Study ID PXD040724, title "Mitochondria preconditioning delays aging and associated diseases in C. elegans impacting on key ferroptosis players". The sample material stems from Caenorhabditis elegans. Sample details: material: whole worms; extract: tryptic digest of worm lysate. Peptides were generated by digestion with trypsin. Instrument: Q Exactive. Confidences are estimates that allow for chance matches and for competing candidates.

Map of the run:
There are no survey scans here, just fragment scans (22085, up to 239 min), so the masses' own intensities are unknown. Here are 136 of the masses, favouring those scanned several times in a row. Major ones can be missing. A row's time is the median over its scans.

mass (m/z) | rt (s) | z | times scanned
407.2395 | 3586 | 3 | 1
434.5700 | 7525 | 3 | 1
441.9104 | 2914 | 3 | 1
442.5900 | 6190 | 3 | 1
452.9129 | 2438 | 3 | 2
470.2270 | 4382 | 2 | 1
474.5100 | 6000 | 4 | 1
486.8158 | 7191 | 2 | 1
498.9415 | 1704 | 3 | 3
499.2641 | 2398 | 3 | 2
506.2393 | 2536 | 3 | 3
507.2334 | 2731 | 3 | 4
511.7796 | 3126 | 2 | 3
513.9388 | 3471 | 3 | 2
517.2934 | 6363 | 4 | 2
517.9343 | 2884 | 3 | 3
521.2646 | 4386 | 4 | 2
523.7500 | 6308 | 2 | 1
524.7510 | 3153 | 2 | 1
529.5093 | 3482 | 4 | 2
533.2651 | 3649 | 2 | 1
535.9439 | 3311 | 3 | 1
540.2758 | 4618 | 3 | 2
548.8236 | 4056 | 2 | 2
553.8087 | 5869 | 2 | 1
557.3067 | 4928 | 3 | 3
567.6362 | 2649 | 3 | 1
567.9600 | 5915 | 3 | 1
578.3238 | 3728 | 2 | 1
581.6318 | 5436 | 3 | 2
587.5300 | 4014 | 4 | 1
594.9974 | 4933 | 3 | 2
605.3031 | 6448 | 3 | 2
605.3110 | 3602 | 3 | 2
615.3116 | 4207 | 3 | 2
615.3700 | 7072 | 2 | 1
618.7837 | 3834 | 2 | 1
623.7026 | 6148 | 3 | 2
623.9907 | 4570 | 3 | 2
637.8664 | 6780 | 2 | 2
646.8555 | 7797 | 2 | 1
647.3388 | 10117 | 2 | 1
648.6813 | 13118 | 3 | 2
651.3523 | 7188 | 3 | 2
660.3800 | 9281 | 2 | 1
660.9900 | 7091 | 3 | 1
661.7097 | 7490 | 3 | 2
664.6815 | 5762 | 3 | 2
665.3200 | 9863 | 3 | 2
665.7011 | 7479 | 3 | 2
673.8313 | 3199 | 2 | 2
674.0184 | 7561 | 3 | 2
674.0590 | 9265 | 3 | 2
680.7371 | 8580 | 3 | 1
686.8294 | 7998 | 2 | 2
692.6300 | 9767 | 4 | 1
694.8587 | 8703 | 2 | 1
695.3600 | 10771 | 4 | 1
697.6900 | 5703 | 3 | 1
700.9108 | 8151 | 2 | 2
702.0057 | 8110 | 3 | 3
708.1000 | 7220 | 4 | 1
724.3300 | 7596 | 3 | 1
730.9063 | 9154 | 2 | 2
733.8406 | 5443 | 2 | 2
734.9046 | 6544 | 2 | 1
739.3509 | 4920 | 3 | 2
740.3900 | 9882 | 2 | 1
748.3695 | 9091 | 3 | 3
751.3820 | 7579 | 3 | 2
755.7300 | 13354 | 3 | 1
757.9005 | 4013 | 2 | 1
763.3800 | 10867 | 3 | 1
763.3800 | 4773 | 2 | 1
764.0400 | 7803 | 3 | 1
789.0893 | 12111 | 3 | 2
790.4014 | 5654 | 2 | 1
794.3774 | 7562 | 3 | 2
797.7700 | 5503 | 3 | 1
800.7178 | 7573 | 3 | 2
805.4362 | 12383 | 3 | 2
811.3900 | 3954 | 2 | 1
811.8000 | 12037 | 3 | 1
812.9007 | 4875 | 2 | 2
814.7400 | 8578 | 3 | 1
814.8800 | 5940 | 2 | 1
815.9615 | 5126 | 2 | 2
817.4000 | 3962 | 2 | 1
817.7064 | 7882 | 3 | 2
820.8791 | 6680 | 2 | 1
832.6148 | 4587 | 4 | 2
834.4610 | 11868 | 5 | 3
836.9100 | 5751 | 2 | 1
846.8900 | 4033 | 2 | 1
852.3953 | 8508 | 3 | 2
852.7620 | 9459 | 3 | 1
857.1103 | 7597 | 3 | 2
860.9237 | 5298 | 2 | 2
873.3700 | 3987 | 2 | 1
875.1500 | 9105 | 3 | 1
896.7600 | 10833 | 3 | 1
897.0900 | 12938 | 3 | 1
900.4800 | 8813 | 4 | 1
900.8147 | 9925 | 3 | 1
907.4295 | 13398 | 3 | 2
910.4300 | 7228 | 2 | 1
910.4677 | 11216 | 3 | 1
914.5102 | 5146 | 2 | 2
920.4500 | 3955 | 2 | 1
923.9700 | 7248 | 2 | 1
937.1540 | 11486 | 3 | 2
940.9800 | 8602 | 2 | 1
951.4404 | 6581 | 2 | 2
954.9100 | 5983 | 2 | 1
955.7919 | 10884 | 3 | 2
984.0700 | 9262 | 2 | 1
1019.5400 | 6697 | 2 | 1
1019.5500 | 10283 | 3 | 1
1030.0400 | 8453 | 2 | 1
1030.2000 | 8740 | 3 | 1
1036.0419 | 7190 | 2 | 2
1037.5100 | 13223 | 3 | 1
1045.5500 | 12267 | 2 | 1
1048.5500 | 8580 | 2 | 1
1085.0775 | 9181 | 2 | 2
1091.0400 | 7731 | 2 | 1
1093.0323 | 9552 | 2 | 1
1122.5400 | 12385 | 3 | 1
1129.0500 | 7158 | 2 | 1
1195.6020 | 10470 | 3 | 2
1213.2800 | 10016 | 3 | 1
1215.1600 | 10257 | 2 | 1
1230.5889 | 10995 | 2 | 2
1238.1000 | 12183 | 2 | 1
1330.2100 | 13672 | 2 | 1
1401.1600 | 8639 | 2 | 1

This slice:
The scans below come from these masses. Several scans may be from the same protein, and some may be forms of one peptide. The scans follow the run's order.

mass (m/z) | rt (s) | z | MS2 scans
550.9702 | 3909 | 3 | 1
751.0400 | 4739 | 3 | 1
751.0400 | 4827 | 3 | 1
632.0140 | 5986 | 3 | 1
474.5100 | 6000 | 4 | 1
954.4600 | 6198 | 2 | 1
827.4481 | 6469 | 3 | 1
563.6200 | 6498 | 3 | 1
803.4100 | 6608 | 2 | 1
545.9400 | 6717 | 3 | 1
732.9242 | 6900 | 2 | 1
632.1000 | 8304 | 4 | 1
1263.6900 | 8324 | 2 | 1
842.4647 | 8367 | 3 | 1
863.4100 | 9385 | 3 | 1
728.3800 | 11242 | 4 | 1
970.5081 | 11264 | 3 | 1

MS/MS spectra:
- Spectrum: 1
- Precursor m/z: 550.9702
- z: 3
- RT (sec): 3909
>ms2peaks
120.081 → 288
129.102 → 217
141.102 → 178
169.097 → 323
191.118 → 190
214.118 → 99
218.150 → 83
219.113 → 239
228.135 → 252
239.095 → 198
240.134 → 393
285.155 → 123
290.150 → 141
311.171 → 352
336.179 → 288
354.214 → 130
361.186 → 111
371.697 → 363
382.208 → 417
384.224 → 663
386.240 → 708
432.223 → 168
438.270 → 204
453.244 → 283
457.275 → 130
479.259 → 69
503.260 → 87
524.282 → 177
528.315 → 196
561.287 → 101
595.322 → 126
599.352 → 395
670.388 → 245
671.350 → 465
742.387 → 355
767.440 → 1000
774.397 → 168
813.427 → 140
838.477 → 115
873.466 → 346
Possible identities:
- FAAAAPAAAAAPAAAAPAAK (0.99)
Fragment assignments:
| m/z | ion |
|---|---|
| 218.150 | y2 |
| 386.240 | y4 |
| 457.275 | y5 |
| 528.315 | y6 |
| 599.352 | y7 |
| 670.388 | y8 |
| 767.440 | y9 |
| 384.224 | y9^2 |
| 838.477 | y10 |
| 219.113 | b2 |
| 290.150 | b3 |
| 361.186 | b4 |
| 432.223 | b5 |
| 671.350 | b8 |
| 742.387 | b9 |
| 813.427 | b10 |
| 129.102 | y1-H2O |
| 191.118 | a2 |
| 141.102 | internal AP-CO |
| 169.097 | internal AP |
| 214.118 | internal AAA |
| 240.134 | internal AAP |
| 285.155 | internal AAAA |
| 311.171 | internal AAAP |
| 382.208 | internal PAAAA |
| 453.244 | internal PAAAAA |
| 479.259 | internal PAAAAP |
| 120.081 | Imm-F |

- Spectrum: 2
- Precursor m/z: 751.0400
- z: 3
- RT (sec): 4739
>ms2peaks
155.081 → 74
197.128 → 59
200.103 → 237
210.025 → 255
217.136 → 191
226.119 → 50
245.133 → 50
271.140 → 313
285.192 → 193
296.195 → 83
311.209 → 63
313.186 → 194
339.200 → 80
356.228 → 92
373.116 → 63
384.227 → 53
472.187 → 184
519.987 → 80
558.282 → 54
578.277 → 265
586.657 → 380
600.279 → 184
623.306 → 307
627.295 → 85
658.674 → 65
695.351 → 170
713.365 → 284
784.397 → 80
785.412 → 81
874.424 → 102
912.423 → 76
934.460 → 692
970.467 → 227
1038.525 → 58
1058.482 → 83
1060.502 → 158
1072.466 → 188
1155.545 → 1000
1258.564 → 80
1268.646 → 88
Possible identities:
- AGAIAPC[+57.0215]DVKLPPQNTGMGPEK (0.90)
Fragment assignments:
| m/z | ion |
|---|---|
| 1058.482 | y10 |
| 1155.545 | y11 |
| 578.277 | y11^2 |
| 1268.646 | y12 |
| 934.460 | y17^2 |
| 200.103 | b3 |
| 313.186 | b4 |
| 384.227 | b5 |
| 600.279 | y6-H2O |
| 623.306 | b7-H2O |
| 285.192 | a4 |
| 356.228 | a5 |
| 155.081 | internal GP |
| 226.119 | internal PQ |
| 373.116 | internal PC[+57.0215]D |
| 472.187 | internal PC[+57.0215]DV |
| 713.365 | internal PC[+57.0215]DVKL |

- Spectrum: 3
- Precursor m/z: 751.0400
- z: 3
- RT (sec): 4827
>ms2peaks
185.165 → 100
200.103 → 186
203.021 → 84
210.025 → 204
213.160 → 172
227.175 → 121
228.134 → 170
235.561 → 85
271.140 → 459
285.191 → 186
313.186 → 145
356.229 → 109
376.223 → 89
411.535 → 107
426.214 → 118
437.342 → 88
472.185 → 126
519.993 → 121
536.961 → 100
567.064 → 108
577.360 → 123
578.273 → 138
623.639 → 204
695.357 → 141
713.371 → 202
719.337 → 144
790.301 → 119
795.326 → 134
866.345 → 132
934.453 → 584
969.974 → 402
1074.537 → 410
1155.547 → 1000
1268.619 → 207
The same precursor as scan 2. Shared peaks include scan 2's b3, b4, y11, y11^2, y12 and y17^2.
Possible identities:
- AGAIAPC[+57.0215]DVKLPPQNTGMGPEK (0.90)
Fragment assignments:
| m/z | ion |
|---|---|
| 719.337 | y7 |
| 1155.547 | y11 |
| 578.273 | y11^2 |
| 1268.619 | y12 |
| 934.453 | y17^2 |
| 969.974 | y18^2 |
| 200.103 | b3 |
| 313.186 | b4 |
| 285.191 | a4 |
| 472.185 | internal PC[+57.0215]DV |

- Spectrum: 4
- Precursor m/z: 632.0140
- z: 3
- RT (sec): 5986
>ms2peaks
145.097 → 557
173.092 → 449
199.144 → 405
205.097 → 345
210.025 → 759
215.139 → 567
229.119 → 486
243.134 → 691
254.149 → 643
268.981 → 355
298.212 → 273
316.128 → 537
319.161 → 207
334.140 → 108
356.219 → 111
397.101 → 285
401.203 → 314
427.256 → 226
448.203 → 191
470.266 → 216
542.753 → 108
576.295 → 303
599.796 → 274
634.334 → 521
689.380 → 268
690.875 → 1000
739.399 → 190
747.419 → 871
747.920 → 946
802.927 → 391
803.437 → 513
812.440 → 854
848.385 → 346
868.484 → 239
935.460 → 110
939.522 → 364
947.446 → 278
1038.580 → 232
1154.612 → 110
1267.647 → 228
Possible identities:
- GTIEILNDVHLIKEGDK (0.99)
Fragment assignments:
| m/z | ion |
|---|---|
| 319.161 | y3 |
| 448.203 | y4 |
| 576.295 | y5 |
| 689.380 | y6 |
| 939.522 | y8 |
| 470.266 | y8^2 |
| 1038.580 | y9 |
| 1267.647 | y11 |
| 634.334 | y11^2 |
| 690.875 | y12^2 |
| 747.419 | y13^2 |
| 868.484 | y15^2 |
| 401.203 | b4 |
| 802.927 | y14-H2O^2 |
| 254.149 | b3-H2O |
| 215.139 | internal TI |
| 243.134 | internal IE |
| 356.219 | internal IEI |
| 747.920 | y13^2 iso1 |

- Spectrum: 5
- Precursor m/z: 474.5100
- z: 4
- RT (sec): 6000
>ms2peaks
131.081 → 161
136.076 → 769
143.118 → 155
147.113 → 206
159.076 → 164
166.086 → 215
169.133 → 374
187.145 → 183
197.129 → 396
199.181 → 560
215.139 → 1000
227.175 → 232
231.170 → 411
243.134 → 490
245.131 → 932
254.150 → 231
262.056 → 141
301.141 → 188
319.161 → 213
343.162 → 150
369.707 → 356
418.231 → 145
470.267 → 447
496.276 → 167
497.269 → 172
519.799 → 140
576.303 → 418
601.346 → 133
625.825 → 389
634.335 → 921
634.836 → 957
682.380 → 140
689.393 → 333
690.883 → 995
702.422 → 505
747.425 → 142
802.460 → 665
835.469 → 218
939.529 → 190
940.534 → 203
Possible identities:
- GTIEILNDVHLIKEGDK via the M+1 peak (0.98)
Fragment assignments:
| m/z | ion |
|---|---|
| 147.113 | y1 |
| 319.161 | y3 |
| 576.303 | y5 |
| 689.393 | y6 |
| 802.460 | y7 |
| 939.529 | y8 |
| 470.267 | y8^2 |
| 519.799 | y9^2 |
| 634.335 | y11^2 |
| 690.883 | y12^2 |
| 747.425 | y13^2 |
| 159.076 | b2 |
| 625.825 | y11-NH3^2 |
| 254.150 | b3-H2O |
| 496.276 | b5-H2O |
| 131.081 | a2 |
| 343.162 | internal LND |
| 634.836 | y11^2 iso1 |
| 940.534 | y8 iso1 |

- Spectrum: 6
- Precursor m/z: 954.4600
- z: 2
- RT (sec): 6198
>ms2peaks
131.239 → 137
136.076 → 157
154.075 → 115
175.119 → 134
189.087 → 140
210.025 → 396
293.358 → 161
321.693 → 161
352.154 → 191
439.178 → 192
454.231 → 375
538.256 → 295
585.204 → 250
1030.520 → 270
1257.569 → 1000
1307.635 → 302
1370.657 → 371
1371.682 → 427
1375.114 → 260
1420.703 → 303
Possible identities:
- STSYVIGNDATTMIGYSK (0.90)
Fragment assignments:
| m/z | ion |
|---|---|
| 454.231 | y4 |
| 1257.569 | y12 |
| 1370.657 | y13 |
| 189.087 | b2 |
| 439.178 | b4 |
| 538.256 | b5 |
| 136.076 | Imm-Y |

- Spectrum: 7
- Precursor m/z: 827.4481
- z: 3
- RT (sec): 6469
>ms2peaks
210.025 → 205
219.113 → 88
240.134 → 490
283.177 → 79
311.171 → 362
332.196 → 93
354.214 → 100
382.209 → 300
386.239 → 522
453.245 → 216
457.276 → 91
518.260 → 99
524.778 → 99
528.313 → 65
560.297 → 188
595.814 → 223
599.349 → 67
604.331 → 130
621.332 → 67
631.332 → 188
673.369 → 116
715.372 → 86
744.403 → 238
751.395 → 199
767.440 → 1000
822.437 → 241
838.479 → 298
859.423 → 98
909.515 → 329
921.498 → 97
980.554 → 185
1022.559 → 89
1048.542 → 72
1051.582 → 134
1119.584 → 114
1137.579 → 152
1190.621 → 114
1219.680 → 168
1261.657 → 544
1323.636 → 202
Relative to scan 1, this peptide measures about 829.43 Da heavier. Recurring here: scan 1's y4, y5, y6, y7, y9 and y10. Moved by the same mass: scan 1's b2 to 1048.542 (b10 here), b3 to 1119.584 (b11 here), b4 to 1190.621 (b12 here), b5 to 1261.657 (b13 here).
Possible identities:
- AFIADPSKFAAAAPAAAAAPAAAAPAAK (0.99)
Fragment assignments:
| m/z | ion |
|---|---|
| 386.239 | y4 |
| 457.276 | y5 |
| 528.313 | y6 |
| 599.349 | y7 |
| 767.440 | y9 |
| 838.479 | y10 |
| 909.515 | y11 |
| 980.554 | y12 |
| 1051.582 | y13 |
| 1219.680 | y15 |
| 219.113 | b2 |
| 332.196 | b3 |
| 518.260 | b5 |
| 1048.542 | b10 |
| 524.778 | b10^2 |
| 1119.584 | b11 |
| 560.297 | b11^2 |
| 1190.621 | b12 |
| 595.814 | b12^2 |
| 1261.657 | b13 |
| 631.332 | b13^2 |
| 715.372 | b15^2 |
| 240.134 | internal AAP |
| 311.171 | internal AAAP |
| 382.209 | internal PAAAA |
| 453.245 | internal PAAAAA |

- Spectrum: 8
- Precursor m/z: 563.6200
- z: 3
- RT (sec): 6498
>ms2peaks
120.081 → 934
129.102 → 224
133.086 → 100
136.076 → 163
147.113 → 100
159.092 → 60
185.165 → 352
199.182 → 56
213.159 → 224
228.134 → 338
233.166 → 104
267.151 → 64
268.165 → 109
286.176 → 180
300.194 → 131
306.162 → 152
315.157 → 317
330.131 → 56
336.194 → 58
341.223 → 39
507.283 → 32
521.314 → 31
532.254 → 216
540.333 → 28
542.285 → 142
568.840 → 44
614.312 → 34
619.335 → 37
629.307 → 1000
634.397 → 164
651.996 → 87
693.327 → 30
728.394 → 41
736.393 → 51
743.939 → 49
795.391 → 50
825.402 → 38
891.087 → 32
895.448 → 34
Possible identities: no confident match

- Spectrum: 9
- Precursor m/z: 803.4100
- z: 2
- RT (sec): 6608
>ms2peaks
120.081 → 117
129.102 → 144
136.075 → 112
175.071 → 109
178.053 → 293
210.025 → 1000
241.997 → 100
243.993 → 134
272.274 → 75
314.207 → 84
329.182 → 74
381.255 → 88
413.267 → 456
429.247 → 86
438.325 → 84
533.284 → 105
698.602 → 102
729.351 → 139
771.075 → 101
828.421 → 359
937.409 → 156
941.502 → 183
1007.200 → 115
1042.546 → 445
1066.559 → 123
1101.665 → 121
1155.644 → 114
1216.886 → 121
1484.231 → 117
Possible identities:
- SSSTSLTLVNFYGTK via the M+1 peak (0.90)
Fragment assignments:
| m/z | ion |
|---|---|
| 729.351 | y6 |
| 828.421 | y7 |
| 941.502 | y8 |
| 1042.546 | y9 |
| 1155.644 | y10 |
| 175.071 | b2 |
| 129.102 | y1-H2O |
| 314.207 | internal TLV |
| 120.081 | Imm-F |
| 136.075 | Imm-Y |

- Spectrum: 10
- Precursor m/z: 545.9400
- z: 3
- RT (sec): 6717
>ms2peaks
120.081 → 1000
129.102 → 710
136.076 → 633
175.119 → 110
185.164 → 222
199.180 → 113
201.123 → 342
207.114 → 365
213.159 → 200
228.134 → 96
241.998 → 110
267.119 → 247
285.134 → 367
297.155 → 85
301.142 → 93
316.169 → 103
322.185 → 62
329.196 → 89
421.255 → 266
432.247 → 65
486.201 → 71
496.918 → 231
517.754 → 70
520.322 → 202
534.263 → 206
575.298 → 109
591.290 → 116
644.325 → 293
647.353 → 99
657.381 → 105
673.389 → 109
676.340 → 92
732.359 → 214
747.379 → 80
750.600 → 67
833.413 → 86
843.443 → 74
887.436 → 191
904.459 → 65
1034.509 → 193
Possible identities:
- FHGLFFDDHVVFR (0.99)
Fragment assignments:
| m/z | ion |
|---|---|
| 175.119 | y1 |
| 322.185 | y2 |
| 421.255 | y3 |
| 520.322 | y4 |
| 657.381 | y5 |
| 329.196 | y5^2 |
| 887.436 | y7 |
| 1034.509 | y8 |
| 517.754 | y8^2 |
| 591.290 | y9^2 |
| 676.340 | y11^2 |
| 496.918 | y12^3 |
| 285.134 | b2 |
| 267.119 | b2-H2O |
| 120.081 | Imm-F |

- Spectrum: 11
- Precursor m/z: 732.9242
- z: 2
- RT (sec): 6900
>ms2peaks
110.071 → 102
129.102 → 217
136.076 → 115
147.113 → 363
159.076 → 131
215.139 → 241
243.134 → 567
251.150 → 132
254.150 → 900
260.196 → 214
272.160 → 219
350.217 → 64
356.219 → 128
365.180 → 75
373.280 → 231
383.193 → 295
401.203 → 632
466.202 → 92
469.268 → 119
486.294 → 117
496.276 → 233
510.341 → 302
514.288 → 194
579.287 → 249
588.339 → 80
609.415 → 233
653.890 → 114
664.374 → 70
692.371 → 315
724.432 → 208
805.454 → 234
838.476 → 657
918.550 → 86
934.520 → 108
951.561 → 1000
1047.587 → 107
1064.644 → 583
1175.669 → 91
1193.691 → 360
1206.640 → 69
Compared with scan 4, the neutral mass is about 429.19 Da lighter. Recurring here: that scan's b4. Shifted by that mass, divided by the ion's charge: that scan's y5 to 147.113 (y1 here), y6 to 260.196 (y2 here), y8 to 510.341 (y4 here), y11 to 838.476 (y7 here), y15^2 to 653.890 (y11^2 here).
Possible identities:
- GTIEILNDVHLIK (0.99)
Fragment assignments:
| m/z | ion |
|---|---|
| 147.113 | y1 |
| 260.196 | y2 |
| 373.280 | y3 |
| 510.341 | y4 |
| 724.432 | y6 |
| 838.476 | y7 |
| 951.561 | y8 |
| 1064.644 | y9 |
| 1193.691 | y10 |
| 653.890 | y11^2 |
| 159.076 | b2 |
| 272.160 | b3 |
| 401.203 | b4 |
| 514.288 | b5 |
| 129.102 | y1-H2O |
| 1175.669 | y10-H2O |
| 588.339 | y10-H2O^2 |
| 254.150 | b3-H2O |
| 383.193 | b4-H2O |
| 496.276 | b5-H2O |
| 486.294 | a5 |
| 215.139 | internal TI |
| 243.134 | internal IE |
| 251.150 | internal HL |
| 350.217 | internal VHL |
| 356.219 | internal IEI |
| 466.202 | internal NDVH |
| 110.071 | Imm-H |

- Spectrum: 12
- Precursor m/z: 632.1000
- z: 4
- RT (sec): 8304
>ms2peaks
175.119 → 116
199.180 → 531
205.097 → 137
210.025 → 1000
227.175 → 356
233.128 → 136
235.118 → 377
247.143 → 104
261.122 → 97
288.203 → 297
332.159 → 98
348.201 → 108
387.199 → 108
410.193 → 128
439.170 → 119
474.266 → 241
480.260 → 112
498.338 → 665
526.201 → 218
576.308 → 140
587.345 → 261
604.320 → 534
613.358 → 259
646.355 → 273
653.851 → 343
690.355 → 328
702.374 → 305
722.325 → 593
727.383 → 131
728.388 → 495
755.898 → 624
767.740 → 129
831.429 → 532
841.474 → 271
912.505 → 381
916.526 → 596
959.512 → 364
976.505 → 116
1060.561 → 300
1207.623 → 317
Possible identities:
- LLPHIVENVGFVFTKEDLGEIR (0.99)
Fragment assignments:
| m/z | ion |
|---|---|
| 175.119 | y1 |
| 288.203 | y2 |
| 474.266 | y4 |
| 587.345 | y5 |
| 702.374 | y6 |
| 959.512 | y8 |
| 480.260 | y8^2 |
| 1060.561 | y9 |
| 1207.623 | y10 |
| 604.320 | y10^2 |
| 653.851 | y11^2 |
| 727.383 | y12^2 |
| 755.898 | y13^2 |
| 976.505 | y17^2 |
| 227.175 | b2 |
| 916.526 | b8 |
| 912.505 | b16^2 |
| 199.180 | a2 |
| 205.097 | internal GF |
| 235.118 | internal PH |
| 247.143 | internal FV |
| 348.201 | internal LPH |
| 576.308 | internal PHIVE |
| 690.355 | internal PHIVEN |

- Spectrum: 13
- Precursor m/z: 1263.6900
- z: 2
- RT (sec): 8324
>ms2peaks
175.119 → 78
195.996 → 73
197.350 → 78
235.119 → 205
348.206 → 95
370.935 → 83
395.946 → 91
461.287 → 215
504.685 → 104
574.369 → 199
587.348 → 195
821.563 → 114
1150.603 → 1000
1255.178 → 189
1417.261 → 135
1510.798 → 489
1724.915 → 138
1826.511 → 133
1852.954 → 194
Possible identities:
- LLPHIVEN[+0.9840]VGFVFTKEDLGEIR (0.45)
- LLPHIVENVGFVFTKEDLGEIR via the M+1 peak (0.40)
The extra dalton could be deamidation or an isotope peak.
Fragment assignments for the leading candidate:
| m/z | ion |
|---|---|
| 175.119 | y1 |
| 587.348 | y5 |
| 1510.798 | y13 |
| 1724.915 | y15 |
| 1150.603 | y20^2 |
| 461.287 | b4 |
| 574.369 | b5 |
| 1255.178 | precursor-NH3^2 |
| 235.119 | internal PH |
| 348.206 | internal LPH |

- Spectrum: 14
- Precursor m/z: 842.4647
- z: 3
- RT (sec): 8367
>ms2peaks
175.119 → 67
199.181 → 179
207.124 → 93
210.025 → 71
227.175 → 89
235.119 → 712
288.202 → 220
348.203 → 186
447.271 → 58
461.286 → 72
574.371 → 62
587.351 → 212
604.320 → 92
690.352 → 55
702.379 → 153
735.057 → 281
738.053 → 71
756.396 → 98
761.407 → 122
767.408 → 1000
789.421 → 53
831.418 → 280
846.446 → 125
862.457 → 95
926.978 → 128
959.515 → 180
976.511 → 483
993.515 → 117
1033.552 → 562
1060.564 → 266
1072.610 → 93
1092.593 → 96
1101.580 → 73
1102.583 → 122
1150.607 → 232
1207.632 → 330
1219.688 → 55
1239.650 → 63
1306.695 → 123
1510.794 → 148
The same neutral mass as scan 12, in a different charge state. Recurring here: scan 12's y2, y5, y6, y8, y9, y10, y10^2 and y17^2.
Possible identities:
- LLPHIVENVGFVFTKEDLGEIR (0.99)
Fragment assignments:
| m/z | ion |
|---|---|
| 175.119 | y1 |
| 288.202 | y2 |
| 587.351 | y5 |
| 702.379 | y6 |
| 831.418 | y7 |
| 959.515 | y8 |
| 1060.564 | y9 |
| 1207.632 | y10 |
| 604.320 | y10^2 |
| 1306.695 | y11 |
| 1510.794 | y13 |
| 862.457 | y15^2 |
| 926.978 | y16^2 |
| 976.511 | y17^2 |
| 1101.580 | y19^2 |
| 227.175 | b2 |
| 461.286 | b4 |
| 574.371 | b5 |
| 1072.610 | b10 |
| 1219.688 | b11 |
| 199.181 | a2 |
| 207.124 | internal PH-CO |
| 235.119 | internal PH |
| 348.203 | internal LPH |
| 447.271 | internal PHIV |
| 690.352 | internal PHIVEN |

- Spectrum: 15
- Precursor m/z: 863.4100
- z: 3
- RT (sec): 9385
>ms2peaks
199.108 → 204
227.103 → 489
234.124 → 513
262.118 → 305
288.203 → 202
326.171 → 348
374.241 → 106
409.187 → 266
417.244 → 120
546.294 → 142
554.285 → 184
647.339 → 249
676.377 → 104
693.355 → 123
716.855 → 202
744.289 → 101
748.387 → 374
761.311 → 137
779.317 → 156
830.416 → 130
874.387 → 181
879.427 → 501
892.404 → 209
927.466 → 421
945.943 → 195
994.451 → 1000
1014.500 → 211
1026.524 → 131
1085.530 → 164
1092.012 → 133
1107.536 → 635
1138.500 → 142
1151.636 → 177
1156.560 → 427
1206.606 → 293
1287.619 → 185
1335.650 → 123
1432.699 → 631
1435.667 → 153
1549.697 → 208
Possible identities:
- QVYDDGTLYTPEVLDMTTEELR (0.99)
Fragment assignments:
| m/z | ion |
|---|---|
| 288.203 | y2 |
| 417.244 | y3 |
| 546.294 | y4 |
| 647.339 | y5 |
| 748.387 | y6 |
| 879.427 | y7 |
| 994.451 | y8 |
| 1107.536 | y9 |
| 1206.606 | y10 |
| 1335.650 | y11 |
| 1432.699 | y12 |
| 716.855 | y12^2 |
| 779.317 | b7 |
| 892.404 | b8 |
| 761.311 | b7-H2O |
| 874.387 | b8-H2O |
| 1138.500 | b10-H2O |
| 199.108 | internal TP |
| 227.103 | internal PE |
| 326.171 | internal PEV |
| 554.285 | internal PEVLD |

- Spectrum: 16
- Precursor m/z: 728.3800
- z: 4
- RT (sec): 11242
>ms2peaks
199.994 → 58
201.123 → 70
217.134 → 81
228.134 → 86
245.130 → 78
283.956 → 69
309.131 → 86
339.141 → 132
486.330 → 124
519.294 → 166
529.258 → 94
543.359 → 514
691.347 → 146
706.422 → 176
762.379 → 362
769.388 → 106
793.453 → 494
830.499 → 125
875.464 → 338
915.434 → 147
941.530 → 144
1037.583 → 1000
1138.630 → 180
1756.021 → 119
Possible identities:
- EGDKVGASESALLNMLGVTPFSYGLVVR via the M+1 peak (0.55)
- EGDKVGASESALLN[+0.9840]MLGVTPFSYGLVVR (0.35)
The extra dalton could be deamidation or an isotope peak.
Fragment assignments for the leading candidate:
| m/z | ion |
|---|---|
| 486.330 | y4 |
| 543.359 | y5 |
| 706.422 | y6 |
| 793.453 | y7 |
| 1037.583 | y9 |
| 519.294 | y9^2 |
| 1138.630 | y10 |
| 529.258 | b5 |
| 201.123 | internal VT |
| 217.134 | internal ML-CO |
| 228.134 | internal LN |
| 245.130 | internal ML |

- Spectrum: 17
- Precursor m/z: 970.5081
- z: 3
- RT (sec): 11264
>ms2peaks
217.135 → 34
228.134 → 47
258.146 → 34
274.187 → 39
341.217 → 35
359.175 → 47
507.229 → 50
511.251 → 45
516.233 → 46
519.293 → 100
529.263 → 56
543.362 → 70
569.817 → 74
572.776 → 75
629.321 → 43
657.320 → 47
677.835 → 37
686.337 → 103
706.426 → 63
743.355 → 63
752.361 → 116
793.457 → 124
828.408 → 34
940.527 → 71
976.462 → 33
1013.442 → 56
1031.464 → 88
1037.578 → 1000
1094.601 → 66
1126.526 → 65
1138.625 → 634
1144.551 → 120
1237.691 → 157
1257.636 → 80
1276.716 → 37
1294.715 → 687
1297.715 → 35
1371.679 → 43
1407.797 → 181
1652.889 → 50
Possible identities:
- EGDKVGASESALLNMLGVTPFSYGLVVR (0.99)
Fragment assignments:
| m/z | ion |
|---|---|
| 274.187 | y2 |
| 543.362 | y5 |
| 706.426 | y6 |
| 793.457 | y7 |
| 940.527 | y8 |
| 1037.578 | y9 |
| 519.293 | y9^2 |
| 1138.625 | y10 |
| 569.817 | y10^2 |
| 1237.691 | y11 |
| 1294.715 | y12 |
| 1407.797 | y13 |
| 1652.889 | y15 |
| 529.263 | b5 |
| 657.320 | b7 |
| 1031.464 | b11 |
| 516.233 | b11^2 |
| 1144.551 | b12 |
| 572.776 | b12^2 |
| 1257.636 | b13 |
| 629.321 | b13^2 |
| 1371.679 | b14 |
| 686.337 | b14^2 |
| 1276.716 | y12-H2O |
| 511.251 | b5-H2O |
| 507.229 | b11-H2O^2 |
| 677.835 | b14-NH3^2 |
| 743.355 | b15-NH3^2 |
| 828.408 | b17-NH3^2 |
| 228.134 | internal LN |
| 258.146 | internal GVT |
| 341.217 | internal LLN |
| 359.175 | internal LNM |

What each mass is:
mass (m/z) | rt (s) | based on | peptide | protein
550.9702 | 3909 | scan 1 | FAAAAPAAAAAPAAAAPAAK | rplp-0
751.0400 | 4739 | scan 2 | AGAIAPC[+57.0215]DVKLPPQNTGMGPEK | rplp-0
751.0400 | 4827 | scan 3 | AGAIAPC[+57.0215]DVKLPPQNTGMGPEK | rplp-0
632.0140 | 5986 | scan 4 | GTIEILNDVHLIKEGDK | rplp-0
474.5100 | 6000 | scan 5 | GTIEILNDVHLIKEGDK via the M+1 peak | rplp-0
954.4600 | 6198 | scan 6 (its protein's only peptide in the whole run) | STSYVIGNDATTMIGYSK | CUB-like domain-containing protein (O02362) (rests on one peptide)
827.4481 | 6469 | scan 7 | AFIADPSKFAAAAPAAAAAPAAAAPAAK | rplp-0
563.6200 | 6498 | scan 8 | not assigned | -
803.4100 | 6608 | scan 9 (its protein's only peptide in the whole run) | SSSTSLTLVNFYGTK via the M+1 peak | CUB-like domain-containing protein (O02362) (rests on one peptide)
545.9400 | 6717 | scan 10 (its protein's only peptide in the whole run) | FHGLFFDDHVVFR | mrps-33 (rests on one peptide)
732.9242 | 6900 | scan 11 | GTIEILNDVHLIK | rplp-0
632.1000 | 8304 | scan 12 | LLPHIVENVGFVFTKEDLGEIR | rplp-0
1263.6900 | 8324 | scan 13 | LLPHIVEN[+0.9840]VGFVFTKEDLGEIR (uncertain) | rplp-0
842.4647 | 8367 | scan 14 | LLPHIVENVGFVFTKEDLGEIR | rplp-0
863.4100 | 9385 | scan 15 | QVYDDGTLYTPEVLDMTTEELR | rplp-0
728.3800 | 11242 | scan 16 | EGDKVGASESALLNMLGVTPFSYGLVVR via the M+1 peak (uncertain) | rplp-0
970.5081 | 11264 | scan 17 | EGDKVGASESALLNMLGVTPFSYGLVVR | rplp-0

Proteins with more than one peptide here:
- Scans 1, 2, 3, 4, 5, 7, 11, 12, 13, 14, 15, 16 and 17: 8 peptides of Large ribosomal subunit protein uL10 (rplp-0, Q93572). These scans cover residues 78-99, 113-134, 150-212 and 267-294 of its 312 residues.
- Scans 6 and 9: 2 peptides of CUB-like domain-containing protein (CELE_F35E12.10, O02362). These scans cover residues 217-249 of its 487 residues.